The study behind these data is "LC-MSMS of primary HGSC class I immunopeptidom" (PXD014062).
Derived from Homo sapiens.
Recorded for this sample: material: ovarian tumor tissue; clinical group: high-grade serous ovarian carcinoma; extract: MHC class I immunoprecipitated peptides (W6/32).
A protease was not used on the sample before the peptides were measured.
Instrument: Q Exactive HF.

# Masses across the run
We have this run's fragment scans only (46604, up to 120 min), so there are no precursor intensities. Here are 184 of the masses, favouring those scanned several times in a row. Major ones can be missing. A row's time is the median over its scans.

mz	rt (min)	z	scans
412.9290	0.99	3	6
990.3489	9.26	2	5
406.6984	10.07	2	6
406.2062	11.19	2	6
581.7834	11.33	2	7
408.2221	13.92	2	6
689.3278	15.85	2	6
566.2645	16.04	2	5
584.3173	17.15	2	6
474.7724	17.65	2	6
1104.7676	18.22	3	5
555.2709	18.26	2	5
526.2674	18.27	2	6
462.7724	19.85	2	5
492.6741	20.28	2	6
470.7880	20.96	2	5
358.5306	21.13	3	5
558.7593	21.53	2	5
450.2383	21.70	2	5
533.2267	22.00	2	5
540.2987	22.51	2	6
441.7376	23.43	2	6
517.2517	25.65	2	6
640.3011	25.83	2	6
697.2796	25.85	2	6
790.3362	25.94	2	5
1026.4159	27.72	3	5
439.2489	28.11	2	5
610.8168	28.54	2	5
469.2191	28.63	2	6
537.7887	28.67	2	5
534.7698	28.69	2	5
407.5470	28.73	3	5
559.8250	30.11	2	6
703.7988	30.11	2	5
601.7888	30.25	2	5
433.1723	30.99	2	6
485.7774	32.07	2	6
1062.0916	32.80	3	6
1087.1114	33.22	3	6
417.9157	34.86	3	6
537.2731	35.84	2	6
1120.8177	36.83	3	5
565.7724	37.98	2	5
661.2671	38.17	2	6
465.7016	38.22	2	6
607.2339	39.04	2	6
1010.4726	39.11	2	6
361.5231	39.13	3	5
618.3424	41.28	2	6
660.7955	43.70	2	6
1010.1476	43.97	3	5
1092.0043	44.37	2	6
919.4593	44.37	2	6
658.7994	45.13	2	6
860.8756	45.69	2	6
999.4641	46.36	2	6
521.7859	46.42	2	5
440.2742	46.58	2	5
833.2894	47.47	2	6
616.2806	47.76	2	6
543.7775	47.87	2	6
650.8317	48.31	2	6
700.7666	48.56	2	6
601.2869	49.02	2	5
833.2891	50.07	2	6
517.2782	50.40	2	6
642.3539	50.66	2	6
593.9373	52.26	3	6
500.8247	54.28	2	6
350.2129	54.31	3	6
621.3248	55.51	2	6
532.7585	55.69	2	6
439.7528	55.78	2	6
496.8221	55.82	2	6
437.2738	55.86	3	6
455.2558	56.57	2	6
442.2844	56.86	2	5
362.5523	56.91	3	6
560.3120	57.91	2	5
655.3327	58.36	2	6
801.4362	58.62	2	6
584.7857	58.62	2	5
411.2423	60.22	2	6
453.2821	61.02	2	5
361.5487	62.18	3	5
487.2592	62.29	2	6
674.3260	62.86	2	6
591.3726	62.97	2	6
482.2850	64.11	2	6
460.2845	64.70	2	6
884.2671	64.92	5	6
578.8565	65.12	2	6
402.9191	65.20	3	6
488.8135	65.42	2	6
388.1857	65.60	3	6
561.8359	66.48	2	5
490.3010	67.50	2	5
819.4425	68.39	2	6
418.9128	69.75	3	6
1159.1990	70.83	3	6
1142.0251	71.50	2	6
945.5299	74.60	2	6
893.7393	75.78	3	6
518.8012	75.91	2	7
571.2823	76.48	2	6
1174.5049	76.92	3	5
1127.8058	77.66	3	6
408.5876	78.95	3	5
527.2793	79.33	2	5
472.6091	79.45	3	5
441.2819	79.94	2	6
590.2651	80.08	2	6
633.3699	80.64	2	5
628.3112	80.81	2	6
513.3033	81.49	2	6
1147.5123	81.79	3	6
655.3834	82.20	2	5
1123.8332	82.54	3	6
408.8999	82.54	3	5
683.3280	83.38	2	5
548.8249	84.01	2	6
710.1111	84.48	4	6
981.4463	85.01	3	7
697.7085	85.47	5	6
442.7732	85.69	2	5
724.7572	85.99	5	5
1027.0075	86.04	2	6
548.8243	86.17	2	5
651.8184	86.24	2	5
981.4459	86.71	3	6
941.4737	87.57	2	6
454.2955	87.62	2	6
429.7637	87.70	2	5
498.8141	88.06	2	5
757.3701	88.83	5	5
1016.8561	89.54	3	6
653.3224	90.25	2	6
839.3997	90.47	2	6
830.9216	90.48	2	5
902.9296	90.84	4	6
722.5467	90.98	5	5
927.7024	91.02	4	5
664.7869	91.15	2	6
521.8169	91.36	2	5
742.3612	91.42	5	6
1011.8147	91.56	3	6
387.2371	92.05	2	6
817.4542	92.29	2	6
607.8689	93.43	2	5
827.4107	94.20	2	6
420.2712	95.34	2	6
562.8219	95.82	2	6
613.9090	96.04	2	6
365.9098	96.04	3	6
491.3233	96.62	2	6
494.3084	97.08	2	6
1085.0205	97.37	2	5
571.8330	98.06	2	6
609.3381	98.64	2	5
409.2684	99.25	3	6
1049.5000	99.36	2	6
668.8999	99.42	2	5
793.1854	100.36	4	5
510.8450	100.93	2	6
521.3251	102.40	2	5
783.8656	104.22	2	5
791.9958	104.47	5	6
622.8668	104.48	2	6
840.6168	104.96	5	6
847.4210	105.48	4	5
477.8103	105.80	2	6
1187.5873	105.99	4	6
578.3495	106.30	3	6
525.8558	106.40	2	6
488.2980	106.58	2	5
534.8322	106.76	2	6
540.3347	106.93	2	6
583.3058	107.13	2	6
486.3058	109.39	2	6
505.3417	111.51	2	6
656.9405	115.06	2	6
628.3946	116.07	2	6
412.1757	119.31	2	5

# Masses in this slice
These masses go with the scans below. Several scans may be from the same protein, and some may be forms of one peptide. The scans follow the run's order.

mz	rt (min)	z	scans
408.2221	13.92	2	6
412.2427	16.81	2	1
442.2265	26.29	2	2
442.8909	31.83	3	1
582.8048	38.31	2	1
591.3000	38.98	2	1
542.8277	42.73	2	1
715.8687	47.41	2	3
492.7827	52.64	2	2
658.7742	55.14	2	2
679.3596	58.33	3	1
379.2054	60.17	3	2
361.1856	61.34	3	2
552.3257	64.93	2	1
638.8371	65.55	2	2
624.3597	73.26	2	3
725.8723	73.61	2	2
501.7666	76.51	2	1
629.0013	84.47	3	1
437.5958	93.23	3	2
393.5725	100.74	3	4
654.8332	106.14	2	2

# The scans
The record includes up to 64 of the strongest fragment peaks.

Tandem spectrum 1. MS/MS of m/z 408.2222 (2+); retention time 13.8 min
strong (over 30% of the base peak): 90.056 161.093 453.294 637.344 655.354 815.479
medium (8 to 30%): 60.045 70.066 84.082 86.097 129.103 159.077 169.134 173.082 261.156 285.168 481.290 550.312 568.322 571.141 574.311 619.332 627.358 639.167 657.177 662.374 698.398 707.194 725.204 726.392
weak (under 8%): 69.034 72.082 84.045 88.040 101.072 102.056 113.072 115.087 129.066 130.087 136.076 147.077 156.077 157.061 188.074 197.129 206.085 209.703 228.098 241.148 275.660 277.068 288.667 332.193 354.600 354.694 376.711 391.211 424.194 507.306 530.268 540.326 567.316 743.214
Ranking:
1. GARPVSSAA (high)
Protein: Keratin, type I cytoskeletal 18 (KRT18, P05783) (or a close relative)
Peak identities:
90.056,y1
161.093,y2
129.066,b2
285.168,b3
481.290,b5
241.148,b5^2
568.322,b6
655.354,b7
726.392,b8
550.312,b6-18
275.660,b6-18^2
637.344,b7-18
354.694,b8-18^2
101.072,a2
453.294,a5
540.326,a6
627.358,a7
698.398,a8
60.045,imm. S
70.066,imm. P
72.082,imm. V

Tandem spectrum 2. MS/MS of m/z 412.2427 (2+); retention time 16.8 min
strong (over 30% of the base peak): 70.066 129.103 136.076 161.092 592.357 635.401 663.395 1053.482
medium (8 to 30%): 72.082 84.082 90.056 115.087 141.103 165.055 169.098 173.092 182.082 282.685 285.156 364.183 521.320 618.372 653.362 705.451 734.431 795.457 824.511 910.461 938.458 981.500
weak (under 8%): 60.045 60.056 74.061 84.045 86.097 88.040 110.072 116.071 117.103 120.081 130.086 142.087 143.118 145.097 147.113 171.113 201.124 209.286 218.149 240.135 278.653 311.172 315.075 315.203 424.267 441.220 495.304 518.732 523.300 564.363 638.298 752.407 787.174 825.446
Ranking:
1. AVRPPAAAA (high)
Protein: Collagen alpha-3(VI) chain (COL6A3, P12111)
Peak identities:
90.056,y1
161.092,y2
171.113,b2
424.267,b4
521.320,b5
592.357,b6
663.395,b7
734.431,b8
285.156,y4-18
143.118,a2
564.363,a6
635.401,a7
141.103,int. PA-28
169.098,int. PA
240.135,int. PAA
311.172,int. PAAA
70.066,imm. P
72.082,imm. V

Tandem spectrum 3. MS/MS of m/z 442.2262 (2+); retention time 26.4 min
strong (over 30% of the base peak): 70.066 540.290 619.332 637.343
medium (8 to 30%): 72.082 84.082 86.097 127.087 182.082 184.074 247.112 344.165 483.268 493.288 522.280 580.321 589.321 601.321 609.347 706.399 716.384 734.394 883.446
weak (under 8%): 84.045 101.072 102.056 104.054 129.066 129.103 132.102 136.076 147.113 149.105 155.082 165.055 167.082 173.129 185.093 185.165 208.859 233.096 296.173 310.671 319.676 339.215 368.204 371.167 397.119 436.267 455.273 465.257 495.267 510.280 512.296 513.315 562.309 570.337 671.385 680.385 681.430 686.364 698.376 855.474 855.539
Ranking:
1. GAGPRTPPM (high)
Protein: piRNA-mediated silencing protein C19orf84 (C19orf84, I3L1E1)
Peak identities:
247.112,y2
344.165,y3
129.066,b2
540.290,b6
637.343,b7
734.394,b8
522.280,b6-18
619.332,b7-18
716.384,b8-18
101.072,a2
512.296,a6
609.347,a7
706.399,a8
883.446,precursor
127.087,int. GP-28
155.082,int. GP
70.066,imm. P
104.054,imm. M

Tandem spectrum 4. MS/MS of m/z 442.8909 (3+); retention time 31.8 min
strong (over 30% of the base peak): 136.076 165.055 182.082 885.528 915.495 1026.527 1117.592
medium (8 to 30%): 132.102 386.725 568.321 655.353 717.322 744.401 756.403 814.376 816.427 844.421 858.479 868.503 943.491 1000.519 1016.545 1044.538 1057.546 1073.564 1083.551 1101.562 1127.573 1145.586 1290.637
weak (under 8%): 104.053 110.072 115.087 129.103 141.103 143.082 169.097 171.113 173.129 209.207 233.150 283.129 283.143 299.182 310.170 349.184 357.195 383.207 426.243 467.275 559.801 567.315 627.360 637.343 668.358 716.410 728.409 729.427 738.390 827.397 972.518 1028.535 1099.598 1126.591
Ranking:
1. TQRRGNMVTTY (high)
Protein: DnaJ homolog subfamily B member 9 (DNAJB9, Q9UBS3)
Peak identities:
182.082,y1
283.129,y2
357.195,b6^2
844.421,b7
943.491,b8
1044.538,b9
1145.586,b10
827.397,b7-17
1026.527,b9-18
1127.573,b10-18
816.427,a7
915.495,a8
1016.545,a9
1117.592,a10
104.053,imm. M
136.076,imm. Y

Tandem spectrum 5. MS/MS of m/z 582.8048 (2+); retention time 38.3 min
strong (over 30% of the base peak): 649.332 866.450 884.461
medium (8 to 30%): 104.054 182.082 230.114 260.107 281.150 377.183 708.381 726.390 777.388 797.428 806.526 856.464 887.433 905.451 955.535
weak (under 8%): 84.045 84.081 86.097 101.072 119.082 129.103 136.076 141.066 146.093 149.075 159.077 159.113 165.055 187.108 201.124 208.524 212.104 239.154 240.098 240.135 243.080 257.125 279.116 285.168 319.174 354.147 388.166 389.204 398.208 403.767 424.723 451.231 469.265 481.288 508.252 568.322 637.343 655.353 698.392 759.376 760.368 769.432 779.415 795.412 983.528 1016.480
Relative to scan 1, the neutral mass is about 349.17 Da heavier. The peaks in common include that scan's b3, b5, b6, b7 and b8.
Ranking:
1. GARPVSSAASVY (high)
Protein: Keratin, type I cytoskeletal 18 (KRT18, P05783) (or a close relative)
Peak identities:
182.082,y1
281.150,y2
285.168,b3
481.288,b5
568.322,b6
655.353,b7
726.390,b8
797.428,b9
884.461,b10
983.528,b11
637.343,b7-18
319.174,b7-18^2
708.381,b8-18
779.415,b9-18
866.450,b10-18
101.072,a2
698.392,a8
769.432,a9
856.464,a10
955.535,a11
141.066,int. SA-18
159.077,int. SA
159.113,int. VS-28
187.108,int. VS
212.104,int. SAA-18
230.114,int. SAA
136.076,imm. Y
Likely also present: MQQQPTREF, 2+, precursor 582.78. Ions: b2 260.107, b3 388.166, y3 451.231, y5 649.332, y6 777.388, y7 905.451

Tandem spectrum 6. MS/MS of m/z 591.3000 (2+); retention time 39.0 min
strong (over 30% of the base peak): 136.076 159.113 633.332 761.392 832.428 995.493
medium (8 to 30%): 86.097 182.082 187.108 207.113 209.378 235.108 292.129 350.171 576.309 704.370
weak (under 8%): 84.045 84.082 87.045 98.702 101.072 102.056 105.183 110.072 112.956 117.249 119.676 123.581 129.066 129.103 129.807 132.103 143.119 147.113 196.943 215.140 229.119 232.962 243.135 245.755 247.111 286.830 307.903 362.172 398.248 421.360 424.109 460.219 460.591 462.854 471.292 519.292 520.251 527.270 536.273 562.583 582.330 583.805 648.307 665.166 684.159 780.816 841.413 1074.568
Ranking:
1. SVYAGAGGSGSRI (high)
Protein: Keratin, type I cytoskeletal 18 (KRT18, P05783) (or a close relative)
Peak identities:
132.103,y1
519.292,y5
576.309,y6
633.332,y7
704.370,y8
761.392,y9
832.428,y10
995.493,y11
187.108,b2
350.171,b3
460.219,b5-18
159.113,a2
101.072,int. AG-28
129.066,int. AG
207.113,int. YA-28
235.108,int. YA
292.129,int. YAG
86.097,imm. L/I
136.076,imm. Y

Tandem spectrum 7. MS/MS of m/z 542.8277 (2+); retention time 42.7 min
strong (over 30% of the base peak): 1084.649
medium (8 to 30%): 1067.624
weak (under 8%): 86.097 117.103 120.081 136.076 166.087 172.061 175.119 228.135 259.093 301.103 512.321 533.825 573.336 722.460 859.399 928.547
Ranking:
1. RIIEPLTSR (fairly high)
Protein: Replication factor C subunit 4 (RFC4, P35249)
Peak identities:
175.119,y1
573.336,y5
928.547,y8
512.321,b4
722.460,b6
533.825,precursor-18^2
1084.649,precursor
86.097,imm. L/I

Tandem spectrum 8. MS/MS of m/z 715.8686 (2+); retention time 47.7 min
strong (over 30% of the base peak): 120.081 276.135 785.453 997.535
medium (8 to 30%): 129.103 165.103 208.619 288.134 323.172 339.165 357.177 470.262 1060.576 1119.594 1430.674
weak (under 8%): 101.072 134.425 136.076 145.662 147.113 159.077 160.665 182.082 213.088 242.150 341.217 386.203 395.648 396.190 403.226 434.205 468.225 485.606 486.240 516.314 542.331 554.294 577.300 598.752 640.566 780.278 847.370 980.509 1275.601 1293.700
Ranking:
1. GTFQPDPATIQQK (high)
Protein: F-box only protein 44 (FBXO44, Q9H4M3)
Peak identities:
147.113,y1
403.226,y3
516.314,y4
785.453,y7
997.535,y9
159.077,b2
434.205,b4
129.103,y1-18
386.203,y3-17
980.509,y9-17
554.294,y10-18^2
288.134,b3-18
213.088,int. PD
242.150,int. IQ
276.135,int. FQ
101.072,imm. Q
120.081,imm. F

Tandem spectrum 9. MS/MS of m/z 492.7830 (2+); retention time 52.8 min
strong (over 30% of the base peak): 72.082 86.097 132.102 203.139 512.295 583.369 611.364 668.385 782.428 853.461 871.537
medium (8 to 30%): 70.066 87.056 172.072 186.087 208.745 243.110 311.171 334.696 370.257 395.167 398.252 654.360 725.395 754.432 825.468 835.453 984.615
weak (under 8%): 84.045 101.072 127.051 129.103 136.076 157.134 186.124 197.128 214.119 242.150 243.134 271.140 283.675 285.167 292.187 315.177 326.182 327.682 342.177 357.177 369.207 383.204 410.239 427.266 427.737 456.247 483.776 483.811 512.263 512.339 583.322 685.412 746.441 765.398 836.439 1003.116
Ranking:
1. RQINVGNAL (high)
Protein: Collagen alpha-3(VI) chain (COL6A3, P12111)
Peak identities:
132.102,y1
203.139,y2
285.167,b2
398.252,b3
512.295,b4
611.364,b5
668.385,b6
334.696,b6^2
782.428,b7
853.461,b8
357.177,y4-17
456.247,y5-17
326.182,b6-17^2
765.398,b7-17
383.204,b7-17^2
835.453,b8-18
836.439,b8-17
370.257,a3
583.369,a5
754.432,a7
825.468,a8
483.776,precursor-18^2
172.072,int. GN
186.087,int. NA
186.124,int. NV-28
214.119,int. NV
242.150,int. QI
243.110,int. GNA
271.140,int. NVG
342.177,int. VGNA
72.082,imm. V
84.045,imm. Q-17
86.097,imm. L/I
87.056,imm. N
101.072,imm. Q

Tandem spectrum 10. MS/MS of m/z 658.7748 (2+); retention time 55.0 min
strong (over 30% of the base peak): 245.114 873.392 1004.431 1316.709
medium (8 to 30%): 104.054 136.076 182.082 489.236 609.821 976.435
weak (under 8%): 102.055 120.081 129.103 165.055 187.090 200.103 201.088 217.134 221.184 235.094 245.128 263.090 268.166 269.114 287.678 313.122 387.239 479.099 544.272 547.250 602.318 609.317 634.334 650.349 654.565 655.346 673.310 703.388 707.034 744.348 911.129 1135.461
Ranking:
1. RQMQEAEMMY (high)
Protein: Protein sel-1 homolog 1 (SEL1L, Q9UBV2)
Peak identities:
182.082,y1
313.122,y2
544.272,b4
673.310,b5
744.348,b6
873.392,b7
1004.431,b8
976.435,a8
102.055,imm. E
104.054,imm. M
136.076,imm. Y

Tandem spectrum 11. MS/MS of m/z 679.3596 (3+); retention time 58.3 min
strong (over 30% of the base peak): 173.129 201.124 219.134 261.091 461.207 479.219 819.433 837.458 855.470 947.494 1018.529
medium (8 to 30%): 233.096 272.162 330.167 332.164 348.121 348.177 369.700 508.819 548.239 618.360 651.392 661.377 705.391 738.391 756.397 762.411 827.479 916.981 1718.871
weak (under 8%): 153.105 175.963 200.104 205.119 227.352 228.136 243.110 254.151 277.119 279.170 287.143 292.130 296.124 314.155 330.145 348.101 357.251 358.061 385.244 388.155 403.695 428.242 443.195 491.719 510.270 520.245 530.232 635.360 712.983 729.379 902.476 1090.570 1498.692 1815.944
Ranking:
1. RPVSSAASVYAGAGGSGSRISV (fairly high)
Protein: Keratin, type I cytoskeletal 18 (KRT18, P05783) (or a close relative)
Peak identities:
205.119,y2
618.360,y6
705.391,y7
762.411,y8
819.433,y9
947.494,y11
756.397,b8
855.470,b9
428.242,b9^2
1018.529,b10
1718.871,b19
510.270,b5-17
738.391,b8-18
369.700,b8-18^2
837.458,b9-18
827.479,a9
173.129,int. IS-28
200.104,int. AGA
201.124,int. IS
243.110,int. GAGG
292.130,int. YAG

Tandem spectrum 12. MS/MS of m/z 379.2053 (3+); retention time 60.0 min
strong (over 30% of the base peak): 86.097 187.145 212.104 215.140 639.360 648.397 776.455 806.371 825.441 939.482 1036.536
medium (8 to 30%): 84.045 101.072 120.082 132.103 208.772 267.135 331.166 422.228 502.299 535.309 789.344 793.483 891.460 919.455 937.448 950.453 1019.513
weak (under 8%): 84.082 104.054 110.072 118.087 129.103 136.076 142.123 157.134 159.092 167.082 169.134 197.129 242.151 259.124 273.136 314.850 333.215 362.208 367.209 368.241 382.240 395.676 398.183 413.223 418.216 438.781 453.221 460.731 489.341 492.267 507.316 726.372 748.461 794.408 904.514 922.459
Ranking:
1. VPNWHRDLV (high)
Protein: GTP-binding nuclear protein Ran (RAN, P62826)
Peak identities:
118.087,y1
502.299,y4
639.360,y5
825.441,y6
413.223,y6^2
939.482,y7
1036.536,y8
197.129,b2
453.221,b7^2
922.459,y7-17
1019.513,y8-17
169.134,a2
398.183,int. PNW
806.371,int. PNWHRD
86.097,imm. L/I
110.072,imm. H
159.092,imm. W

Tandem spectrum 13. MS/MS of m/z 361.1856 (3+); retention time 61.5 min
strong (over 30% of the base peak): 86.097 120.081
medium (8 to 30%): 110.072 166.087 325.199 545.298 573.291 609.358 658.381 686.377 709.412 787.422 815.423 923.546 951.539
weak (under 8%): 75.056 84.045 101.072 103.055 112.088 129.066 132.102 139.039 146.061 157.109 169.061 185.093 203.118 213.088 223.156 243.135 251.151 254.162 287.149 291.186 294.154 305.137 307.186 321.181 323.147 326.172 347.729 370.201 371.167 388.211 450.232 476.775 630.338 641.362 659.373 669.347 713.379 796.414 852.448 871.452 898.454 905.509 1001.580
Ranking:
1. GQHLHLETF (high)
Protein: Melanoma antigen preferentially expressed in tumors (PRAME, P78395)
Peak identities:
166.087,y1
323.147,b3
573.291,b5
287.149,b5^2
686.377,b6
815.423,b7
169.061,b2-17
305.137,b3-18
669.347,b6-17
898.454,b8-18
545.298,a5
658.381,a6
787.422,a7
223.156,int. HL-28
243.135,int. LE
251.151,int. HL
388.211,int. HLH
84.045,imm. E-18
86.097,imm. L/I
101.072,imm. Q
110.072,imm. H
120.081,imm. F
Likely also present: RPAVERLEL, 3+, precursor 361.55. Ions: y1 132.102, b2 254.162, b3 325.199, y5 659.373, b6 709.412, b8 951.539

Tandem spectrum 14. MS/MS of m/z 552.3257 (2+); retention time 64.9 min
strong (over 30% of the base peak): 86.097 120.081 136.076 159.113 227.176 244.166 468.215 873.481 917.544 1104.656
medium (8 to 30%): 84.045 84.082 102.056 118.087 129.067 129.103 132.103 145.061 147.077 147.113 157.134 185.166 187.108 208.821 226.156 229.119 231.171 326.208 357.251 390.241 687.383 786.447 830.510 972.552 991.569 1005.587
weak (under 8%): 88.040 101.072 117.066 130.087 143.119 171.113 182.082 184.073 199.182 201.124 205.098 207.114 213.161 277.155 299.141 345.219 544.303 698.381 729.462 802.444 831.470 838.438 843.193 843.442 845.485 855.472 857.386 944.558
Ranking:
1. SVSTARSIAVL (high)
Protein: General transcription factor 3C polypeptide 4 (GTF3C4, Q9UKN8)
Peak identities:
132.103,y1
231.171,y2
729.462,y7
830.510,y8
917.544,y9
187.108,b2
802.444,b8
873.481,b9
972.552,b10
213.161,y2-18
855.472,b9-18
159.113,a2
845.485,a9
944.558,a10
86.097,imm. L/I

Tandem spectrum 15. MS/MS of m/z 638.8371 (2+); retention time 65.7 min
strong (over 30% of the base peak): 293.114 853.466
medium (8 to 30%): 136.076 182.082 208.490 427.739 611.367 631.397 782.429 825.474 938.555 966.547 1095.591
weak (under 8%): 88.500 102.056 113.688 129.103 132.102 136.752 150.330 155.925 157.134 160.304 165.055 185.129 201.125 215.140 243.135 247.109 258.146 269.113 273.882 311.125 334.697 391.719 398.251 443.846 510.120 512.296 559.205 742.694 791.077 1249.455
Relative to scan 9, this peptide measures about 292.11 Da heavier. Shared peaks include that scan's b3, b4, b5, b6^2, b7 and b8.
Ranking:
1. RQINVGNALEY (high)
Protein: Collagen alpha-3(VI) chain (COL6A3, P12111)
Peak identities:
182.082,y1
311.125,y2
398.251,b3
512.296,b4
611.367,b5
334.697,b6^2
782.429,b7
391.719,b7^2
853.466,b8
966.547,b9
1095.591,b10
293.114,y2-18
825.474,a8
938.555,a9
157.134,int. AL-28
185.129,int. AL
215.140,int. LE-28
243.135,int. LE
102.056,imm. E
136.076,imm. Y

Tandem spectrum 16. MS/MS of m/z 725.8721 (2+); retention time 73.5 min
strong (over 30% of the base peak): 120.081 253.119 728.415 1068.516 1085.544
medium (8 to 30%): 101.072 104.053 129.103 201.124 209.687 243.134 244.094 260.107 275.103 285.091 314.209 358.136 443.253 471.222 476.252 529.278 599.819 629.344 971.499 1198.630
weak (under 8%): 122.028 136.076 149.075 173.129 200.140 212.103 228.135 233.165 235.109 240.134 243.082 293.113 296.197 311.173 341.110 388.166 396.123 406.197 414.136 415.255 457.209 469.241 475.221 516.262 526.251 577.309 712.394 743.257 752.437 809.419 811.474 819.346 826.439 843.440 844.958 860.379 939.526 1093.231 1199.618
Ranking:
1. MQQKLVDQNIFS (high)
Protein: Cathepsin D (CTSD, P07339)
Peak identities:
253.119,y2
260.107,b2
388.166,b3
516.262,b4
629.344,b5
728.415,b6
843.440,b7
971.499,b8
1085.544,b9
1198.630,b10
599.819,b10^2
235.109,y2-18
243.082,b2-17
1068.516,b9-17
200.140,int. NI-28
228.135,int. NI
244.094,int. DQ
358.136,int. DQN
471.222,int. DQNI
101.072,imm. Q
104.053,imm. M
120.081,imm. F

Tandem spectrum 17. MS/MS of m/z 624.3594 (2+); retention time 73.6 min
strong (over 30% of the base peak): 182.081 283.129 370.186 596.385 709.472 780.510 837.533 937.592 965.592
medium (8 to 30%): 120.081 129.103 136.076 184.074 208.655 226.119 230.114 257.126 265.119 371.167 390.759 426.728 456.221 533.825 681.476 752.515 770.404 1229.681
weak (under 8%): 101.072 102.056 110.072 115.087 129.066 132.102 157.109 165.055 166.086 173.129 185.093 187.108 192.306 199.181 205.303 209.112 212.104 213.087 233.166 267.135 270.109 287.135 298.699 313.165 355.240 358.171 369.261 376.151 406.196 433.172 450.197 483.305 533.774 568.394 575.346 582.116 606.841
Ranking:
1. RVIGGLLAGQTY (high)
Protein: Collagen alpha-3(VI) chain (COL6A3, P12111)
Peak identities:
182.081,y1
283.129,y2
369.261,b3
483.305,b5
596.385,b6
298.699,b6^2
709.472,b7
355.240,b7^2
780.510,b8
390.759,b8^2
837.533,b9
965.592,b10
533.825,b11^2
265.119,y2-18
450.197,y4-18
568.394,a6
681.476,a7
752.515,a8
937.592,a10
129.066,int. AG
212.104,int. QT-18
230.114,int. QT
257.126,int. AGQ
287.135,int. GQT
358.171,int. AGQT
101.072,imm. Q
136.076,imm. Y

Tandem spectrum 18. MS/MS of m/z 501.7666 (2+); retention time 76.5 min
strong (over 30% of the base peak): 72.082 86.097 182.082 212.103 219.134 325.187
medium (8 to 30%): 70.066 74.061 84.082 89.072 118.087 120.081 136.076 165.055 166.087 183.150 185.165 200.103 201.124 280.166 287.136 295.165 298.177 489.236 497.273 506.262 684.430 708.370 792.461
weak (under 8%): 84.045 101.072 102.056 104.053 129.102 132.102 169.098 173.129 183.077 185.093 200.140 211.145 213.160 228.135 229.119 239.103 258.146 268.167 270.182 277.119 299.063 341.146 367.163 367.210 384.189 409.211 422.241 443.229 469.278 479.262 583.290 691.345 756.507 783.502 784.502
Ranking:
1. AQSPIPNLY (high)
Protein: All-trans-retinol 13,14-reductase (RETSAT, Q6NUM9)
Peak identities:
182.082,y1
295.165,y2
409.211,y3
506.262,y4
200.103,b2
287.136,b3
384.189,b4
497.273,b5
708.370,b7
489.236,y4-17
183.077,b2-17
367.163,b4-17
479.262,b5-18
691.345,b7-17
469.278,a5
183.150,int. PI-28
185.093,int. SP
200.140,int. NL-28
211.145,int. PI
212.103,int. PN
228.135,int. NL
280.166,int. SPI-18
298.177,int. SPI
325.187,int. IPN
422.241,int. PIPN
70.066,imm. P
84.045,imm. Q-17
86.097,imm. L/I
101.072,imm. Q
136.076,imm. Y

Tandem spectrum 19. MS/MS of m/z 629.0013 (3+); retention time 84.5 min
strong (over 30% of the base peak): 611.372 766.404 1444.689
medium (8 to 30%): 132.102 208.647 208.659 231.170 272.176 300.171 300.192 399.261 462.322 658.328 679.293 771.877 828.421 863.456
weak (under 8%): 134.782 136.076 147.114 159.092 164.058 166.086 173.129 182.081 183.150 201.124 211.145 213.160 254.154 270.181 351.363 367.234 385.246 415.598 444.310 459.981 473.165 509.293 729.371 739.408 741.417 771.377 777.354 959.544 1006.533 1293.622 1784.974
Ranking:
1. MIRDHLPPPEEEPLVL (high)
Protein: NADH-cytochrome b5 reductase 3 (CYB5R3, P00387)
Peak identities:
132.102,y1
231.170,y2
766.404,b6
863.456,b7
658.328,b11^2
1444.689,b12
771.377,b13^2
213.160,y2-18
183.150,int. LP-28
211.145,int. LP
679.293,int. PPPEEE

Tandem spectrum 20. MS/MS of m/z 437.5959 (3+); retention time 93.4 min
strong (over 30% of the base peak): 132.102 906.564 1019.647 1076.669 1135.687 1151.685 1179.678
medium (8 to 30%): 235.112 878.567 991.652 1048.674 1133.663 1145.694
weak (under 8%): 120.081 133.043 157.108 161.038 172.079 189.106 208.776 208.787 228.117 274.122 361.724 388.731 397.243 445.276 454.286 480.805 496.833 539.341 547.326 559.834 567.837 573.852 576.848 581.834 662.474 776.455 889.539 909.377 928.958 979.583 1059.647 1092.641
Ranking:
1. RPAALRGALLGCL (fairly high)
Protein: Ribonuclease T2 (RNASET2, O00584)
Peak identities:
132.102,y1
235.112,y2
361.724,b7^2
397.243,b8^2
906.564,b9
1019.647,b10
1076.669,b11
1179.678,b12
274.122,y3-18
776.455,b8-17
388.731,b8-17^2
889.539,b9-17
445.276,b9-17^2
1059.647,b11-17
581.834,b12-17^2
878.567,a9
991.652,a10
1048.674,a11
1151.685,a12
133.043,int. GC-28
161.038,int. GC

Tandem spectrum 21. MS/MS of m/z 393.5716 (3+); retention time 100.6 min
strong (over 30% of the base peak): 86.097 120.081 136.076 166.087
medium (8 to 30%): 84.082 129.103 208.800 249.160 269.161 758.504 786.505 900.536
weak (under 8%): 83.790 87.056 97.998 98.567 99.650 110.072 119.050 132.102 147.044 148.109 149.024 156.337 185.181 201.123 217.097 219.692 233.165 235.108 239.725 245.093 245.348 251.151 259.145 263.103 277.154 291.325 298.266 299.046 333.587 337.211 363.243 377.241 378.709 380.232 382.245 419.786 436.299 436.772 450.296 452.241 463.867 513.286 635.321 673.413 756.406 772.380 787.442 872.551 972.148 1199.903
Ranking:
1. KQRLFIINF (fairly high)
Protein: Acyltransferase PGAP2 (PGAP2, Q9UHJ9)
Peak identities:
166.087,y1
673.413,b5
337.211,b5^2
786.505,b6
450.296,b7^2
263.103,y2-17
758.504,a6
84.082,imm. K-17
86.097,imm. L/I
87.056,imm. N
120.081,imm. F

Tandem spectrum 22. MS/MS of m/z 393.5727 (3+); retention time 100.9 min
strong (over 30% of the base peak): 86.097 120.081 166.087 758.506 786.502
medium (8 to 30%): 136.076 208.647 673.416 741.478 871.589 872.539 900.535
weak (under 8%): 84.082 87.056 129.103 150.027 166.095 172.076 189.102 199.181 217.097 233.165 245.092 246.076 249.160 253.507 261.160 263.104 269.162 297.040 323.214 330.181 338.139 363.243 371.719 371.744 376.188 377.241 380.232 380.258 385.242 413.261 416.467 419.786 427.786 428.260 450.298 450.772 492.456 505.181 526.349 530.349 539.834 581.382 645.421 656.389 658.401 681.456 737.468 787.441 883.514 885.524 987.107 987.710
The same precursor as scan 21 and at about the same time. Recurring here: scan 21's b5, b6, b7^2 and y1.
Ranking:
1. KQRLFIINF (high)
Protein: Acyltransferase PGAP2 (PGAP2, Q9UHJ9)
Peak identities:
166.087,y1
413.261,b3
526.349,b4
673.416,b5
786.502,b6
450.298,b7^2
263.104,y2-17
376.188,y3-17
656.389,b5-17
385.242,b6-17^2
645.421,a5
758.506,a6
233.165,int. LF-28
261.160,int. LF
530.349,int. RLFI
84.082,imm. K-17
86.097,imm. L/I
87.056,imm. N
120.081,imm. F

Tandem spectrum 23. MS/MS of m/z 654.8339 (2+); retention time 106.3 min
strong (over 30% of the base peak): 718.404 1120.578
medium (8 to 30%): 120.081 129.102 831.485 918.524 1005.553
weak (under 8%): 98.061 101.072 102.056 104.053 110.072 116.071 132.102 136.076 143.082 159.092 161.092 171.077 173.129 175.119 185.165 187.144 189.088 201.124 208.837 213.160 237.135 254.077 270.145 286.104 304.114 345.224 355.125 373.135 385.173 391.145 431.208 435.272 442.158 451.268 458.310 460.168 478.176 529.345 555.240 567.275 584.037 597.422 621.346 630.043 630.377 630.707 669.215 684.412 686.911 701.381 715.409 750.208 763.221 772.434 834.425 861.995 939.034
Ranking:
1. STDSSIPWFLR (high)
Protein: Zinc finger protein 410 (ZNF410, Q86VK4)
Peak identities:
175.119,y1
435.272,y3
621.346,y4
718.404,y5
831.485,y6
918.524,y7
1005.553,y8
1120.578,y9
189.088,b2
304.114,b3
391.145,b4
478.176,b5
701.381,y5-17
171.077,b2-18
286.104,b3-18
373.135,b4-18
460.168,b5-18
161.092,a2
173.129,int. SI-28
201.124,int. SI
431.208,int. PWF
120.081,imm. F
159.092,imm. W

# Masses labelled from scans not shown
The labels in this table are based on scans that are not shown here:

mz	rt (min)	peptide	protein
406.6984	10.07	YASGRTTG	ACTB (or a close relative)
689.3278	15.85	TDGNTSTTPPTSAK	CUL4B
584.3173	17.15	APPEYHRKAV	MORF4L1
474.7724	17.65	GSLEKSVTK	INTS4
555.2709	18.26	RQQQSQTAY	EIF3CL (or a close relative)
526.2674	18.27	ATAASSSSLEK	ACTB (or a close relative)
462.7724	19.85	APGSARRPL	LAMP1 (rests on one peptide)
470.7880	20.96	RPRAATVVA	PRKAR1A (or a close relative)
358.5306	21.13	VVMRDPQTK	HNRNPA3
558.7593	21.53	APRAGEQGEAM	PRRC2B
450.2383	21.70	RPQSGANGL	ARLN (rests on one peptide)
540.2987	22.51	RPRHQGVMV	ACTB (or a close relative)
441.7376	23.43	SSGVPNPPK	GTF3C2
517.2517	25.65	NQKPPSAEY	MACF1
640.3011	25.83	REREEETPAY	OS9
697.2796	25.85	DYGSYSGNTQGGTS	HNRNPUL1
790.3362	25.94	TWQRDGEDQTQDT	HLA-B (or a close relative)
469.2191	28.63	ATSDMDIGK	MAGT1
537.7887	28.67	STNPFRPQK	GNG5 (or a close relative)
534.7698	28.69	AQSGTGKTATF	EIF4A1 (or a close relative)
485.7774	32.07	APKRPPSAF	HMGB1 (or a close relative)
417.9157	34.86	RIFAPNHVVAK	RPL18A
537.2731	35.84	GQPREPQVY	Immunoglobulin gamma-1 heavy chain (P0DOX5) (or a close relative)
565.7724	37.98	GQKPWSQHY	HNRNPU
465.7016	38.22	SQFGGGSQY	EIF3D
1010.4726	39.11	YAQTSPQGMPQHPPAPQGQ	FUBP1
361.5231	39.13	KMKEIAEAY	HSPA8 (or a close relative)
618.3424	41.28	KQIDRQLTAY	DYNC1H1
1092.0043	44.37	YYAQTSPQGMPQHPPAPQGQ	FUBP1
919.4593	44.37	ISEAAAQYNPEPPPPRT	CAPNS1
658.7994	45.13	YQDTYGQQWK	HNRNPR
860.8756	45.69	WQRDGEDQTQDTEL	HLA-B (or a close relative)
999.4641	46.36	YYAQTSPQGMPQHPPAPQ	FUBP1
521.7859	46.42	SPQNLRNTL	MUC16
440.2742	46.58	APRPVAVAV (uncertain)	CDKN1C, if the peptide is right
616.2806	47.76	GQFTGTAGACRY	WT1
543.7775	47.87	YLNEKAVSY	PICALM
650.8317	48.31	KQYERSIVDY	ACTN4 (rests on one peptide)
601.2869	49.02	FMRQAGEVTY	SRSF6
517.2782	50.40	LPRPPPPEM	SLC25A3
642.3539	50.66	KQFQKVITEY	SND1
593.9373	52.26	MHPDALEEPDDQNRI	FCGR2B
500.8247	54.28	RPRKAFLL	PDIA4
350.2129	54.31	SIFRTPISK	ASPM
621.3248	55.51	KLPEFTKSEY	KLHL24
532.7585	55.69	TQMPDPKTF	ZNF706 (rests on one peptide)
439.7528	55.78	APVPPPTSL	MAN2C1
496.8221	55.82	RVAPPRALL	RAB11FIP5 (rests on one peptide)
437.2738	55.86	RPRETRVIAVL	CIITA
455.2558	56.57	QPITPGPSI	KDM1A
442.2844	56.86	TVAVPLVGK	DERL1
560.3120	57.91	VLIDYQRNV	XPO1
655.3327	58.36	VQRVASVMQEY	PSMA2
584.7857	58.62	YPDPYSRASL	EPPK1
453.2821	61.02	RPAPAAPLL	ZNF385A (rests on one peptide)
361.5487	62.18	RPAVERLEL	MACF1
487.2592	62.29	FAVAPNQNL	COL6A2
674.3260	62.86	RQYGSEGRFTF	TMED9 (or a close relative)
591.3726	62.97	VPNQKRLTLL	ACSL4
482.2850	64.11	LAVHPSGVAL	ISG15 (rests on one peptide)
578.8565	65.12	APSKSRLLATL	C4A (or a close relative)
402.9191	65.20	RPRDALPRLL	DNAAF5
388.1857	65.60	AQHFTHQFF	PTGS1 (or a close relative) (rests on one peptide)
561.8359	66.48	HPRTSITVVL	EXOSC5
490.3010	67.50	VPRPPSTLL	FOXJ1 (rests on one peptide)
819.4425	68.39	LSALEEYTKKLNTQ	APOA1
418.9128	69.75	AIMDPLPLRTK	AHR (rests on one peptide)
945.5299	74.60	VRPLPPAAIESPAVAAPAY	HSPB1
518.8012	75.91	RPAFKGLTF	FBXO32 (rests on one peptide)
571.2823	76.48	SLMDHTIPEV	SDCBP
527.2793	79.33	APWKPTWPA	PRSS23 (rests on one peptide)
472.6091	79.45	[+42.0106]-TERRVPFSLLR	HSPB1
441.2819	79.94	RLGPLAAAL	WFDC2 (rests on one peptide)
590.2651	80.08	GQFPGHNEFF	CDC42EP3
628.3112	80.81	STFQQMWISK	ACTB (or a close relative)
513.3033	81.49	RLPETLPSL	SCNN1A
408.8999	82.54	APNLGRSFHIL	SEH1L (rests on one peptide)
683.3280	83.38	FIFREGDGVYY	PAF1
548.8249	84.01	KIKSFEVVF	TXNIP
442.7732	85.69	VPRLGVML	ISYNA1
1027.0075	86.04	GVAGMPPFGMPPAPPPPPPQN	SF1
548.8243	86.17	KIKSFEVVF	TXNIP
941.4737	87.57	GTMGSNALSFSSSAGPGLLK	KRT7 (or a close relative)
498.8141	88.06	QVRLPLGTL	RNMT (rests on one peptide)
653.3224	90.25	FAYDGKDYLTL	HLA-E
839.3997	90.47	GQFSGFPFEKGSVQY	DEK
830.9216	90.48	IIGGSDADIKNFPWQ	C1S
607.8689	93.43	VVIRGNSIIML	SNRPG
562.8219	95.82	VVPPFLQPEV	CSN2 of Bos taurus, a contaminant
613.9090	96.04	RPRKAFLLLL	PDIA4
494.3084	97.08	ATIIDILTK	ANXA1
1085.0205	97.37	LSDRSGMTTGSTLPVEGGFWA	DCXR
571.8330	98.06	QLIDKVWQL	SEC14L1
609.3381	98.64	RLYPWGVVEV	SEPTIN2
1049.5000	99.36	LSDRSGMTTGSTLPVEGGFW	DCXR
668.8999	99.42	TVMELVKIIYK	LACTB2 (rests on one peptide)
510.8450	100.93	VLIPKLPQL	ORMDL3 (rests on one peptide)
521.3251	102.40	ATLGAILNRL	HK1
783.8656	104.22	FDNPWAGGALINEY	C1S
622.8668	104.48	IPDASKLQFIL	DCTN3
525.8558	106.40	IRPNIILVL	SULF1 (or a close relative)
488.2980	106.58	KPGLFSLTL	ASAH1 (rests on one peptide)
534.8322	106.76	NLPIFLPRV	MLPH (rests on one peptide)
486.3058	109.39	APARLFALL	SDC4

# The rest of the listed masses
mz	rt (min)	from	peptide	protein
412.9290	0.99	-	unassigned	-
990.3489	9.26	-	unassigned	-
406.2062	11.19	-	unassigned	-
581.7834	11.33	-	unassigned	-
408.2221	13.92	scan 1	GARPVSSAA	KRT18 (or a close relative)
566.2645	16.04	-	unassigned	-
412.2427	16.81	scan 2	AVRPPAAAA	COL6A3
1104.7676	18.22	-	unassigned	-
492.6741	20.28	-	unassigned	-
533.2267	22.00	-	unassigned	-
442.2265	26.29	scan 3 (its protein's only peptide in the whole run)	GAGPRTPPM	C19orf84 (rests on one peptide)
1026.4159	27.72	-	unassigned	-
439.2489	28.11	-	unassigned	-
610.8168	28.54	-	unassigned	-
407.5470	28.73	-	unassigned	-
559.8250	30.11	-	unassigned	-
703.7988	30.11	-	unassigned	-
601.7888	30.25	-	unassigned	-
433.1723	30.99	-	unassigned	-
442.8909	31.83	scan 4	TQRRGNMVTTY	DNAJB9
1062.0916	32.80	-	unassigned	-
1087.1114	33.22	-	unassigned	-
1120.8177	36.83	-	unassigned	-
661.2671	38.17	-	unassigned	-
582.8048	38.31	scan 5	GARPVSSAASVY	KRT18 (or a close relative)
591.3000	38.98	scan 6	SVYAGAGGSGSRI	KRT18 (or a close relative)
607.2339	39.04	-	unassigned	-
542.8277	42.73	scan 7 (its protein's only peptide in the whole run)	RIIEPLTSR	RFC4 (rests on one peptide)
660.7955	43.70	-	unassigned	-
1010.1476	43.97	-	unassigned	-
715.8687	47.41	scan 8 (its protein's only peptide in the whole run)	GTFQPDPATIQQK	FBXO44 (rests on one peptide)
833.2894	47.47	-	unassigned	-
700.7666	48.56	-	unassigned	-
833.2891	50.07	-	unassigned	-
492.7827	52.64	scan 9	RQINVGNAL	COL6A3
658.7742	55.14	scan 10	RQMQEAEMMY	SEL1L
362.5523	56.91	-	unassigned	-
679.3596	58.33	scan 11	RPVSSAASVYAGAGGSGSRISV	KRT18 (or a close relative)
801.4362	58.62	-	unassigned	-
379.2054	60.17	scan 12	VPNWHRDLV	RAN
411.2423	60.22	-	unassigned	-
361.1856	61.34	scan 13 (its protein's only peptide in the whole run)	GQHLHLETF	PRAME (rests on one peptide)
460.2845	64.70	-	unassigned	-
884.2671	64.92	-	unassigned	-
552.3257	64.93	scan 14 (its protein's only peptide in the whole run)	SVSTARSIAVL	GTF3C4 (rests on one peptide)
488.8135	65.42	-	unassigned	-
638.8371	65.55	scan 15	RQINVGNALEY	COL6A3
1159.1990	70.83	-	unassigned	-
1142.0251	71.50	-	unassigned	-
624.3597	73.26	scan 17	RVIGGLLAGQTY	COL6A3
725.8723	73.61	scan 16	MQQKLVDQNIFS	CTSD
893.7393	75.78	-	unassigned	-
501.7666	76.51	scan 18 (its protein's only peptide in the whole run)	AQSPIPNLY	RETSAT (rests on one peptide)
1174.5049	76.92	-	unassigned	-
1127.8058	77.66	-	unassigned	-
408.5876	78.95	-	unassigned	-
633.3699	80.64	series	likely a PEG-type polymer or detergent, one of a series 44.026 Da apart in neutral mass	-
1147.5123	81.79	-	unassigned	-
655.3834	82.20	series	likely a PEG-type polymer or detergent, one of a series 44.026 Da apart in neutral mass	-
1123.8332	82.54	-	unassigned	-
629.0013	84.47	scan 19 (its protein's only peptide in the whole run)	MIRDHLPPPEEEPLVL	CYB5R3 (rests on one peptide)
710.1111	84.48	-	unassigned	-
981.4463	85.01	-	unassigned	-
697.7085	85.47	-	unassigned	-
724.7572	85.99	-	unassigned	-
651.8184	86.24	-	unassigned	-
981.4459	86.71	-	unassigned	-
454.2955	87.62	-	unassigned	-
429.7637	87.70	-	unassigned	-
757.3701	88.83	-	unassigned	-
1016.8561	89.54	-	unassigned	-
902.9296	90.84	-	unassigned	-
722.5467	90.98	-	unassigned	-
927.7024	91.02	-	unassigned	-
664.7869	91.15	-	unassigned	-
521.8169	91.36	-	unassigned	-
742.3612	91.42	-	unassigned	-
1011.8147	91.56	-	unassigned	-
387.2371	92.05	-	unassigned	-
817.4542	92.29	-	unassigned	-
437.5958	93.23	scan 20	RPAALRGALLGCL	RNASET2
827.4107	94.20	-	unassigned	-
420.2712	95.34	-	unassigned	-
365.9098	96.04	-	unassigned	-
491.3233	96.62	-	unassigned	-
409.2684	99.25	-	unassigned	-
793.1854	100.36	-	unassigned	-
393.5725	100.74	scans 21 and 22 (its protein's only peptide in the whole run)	KQRLFIINF	PGAP2 (rests on one peptide)
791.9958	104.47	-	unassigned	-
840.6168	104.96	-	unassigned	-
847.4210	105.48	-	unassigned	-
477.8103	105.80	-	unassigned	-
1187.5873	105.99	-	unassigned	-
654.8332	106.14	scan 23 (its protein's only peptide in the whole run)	STDSSIPWFLR	ZNF410 (rests on one peptide)
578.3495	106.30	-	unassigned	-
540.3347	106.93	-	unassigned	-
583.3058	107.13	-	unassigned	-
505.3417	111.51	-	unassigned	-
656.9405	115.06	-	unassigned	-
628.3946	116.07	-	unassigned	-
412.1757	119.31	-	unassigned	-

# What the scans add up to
- Scans 1, 5, 6 and 11: 4 peptides of Keratin, type I cytoskeletal 18 (KRT18, P05783). These scans cover residues 25-48 of its 430 residues.
- Scans 2, 9, 15 and 17: 4 peptides of Collagen alpha-3(VI) chain (COL6A3, P12111). These scans cover residues 1308-1318, 2951-2959 and 3043-3054 of its 3177 residues.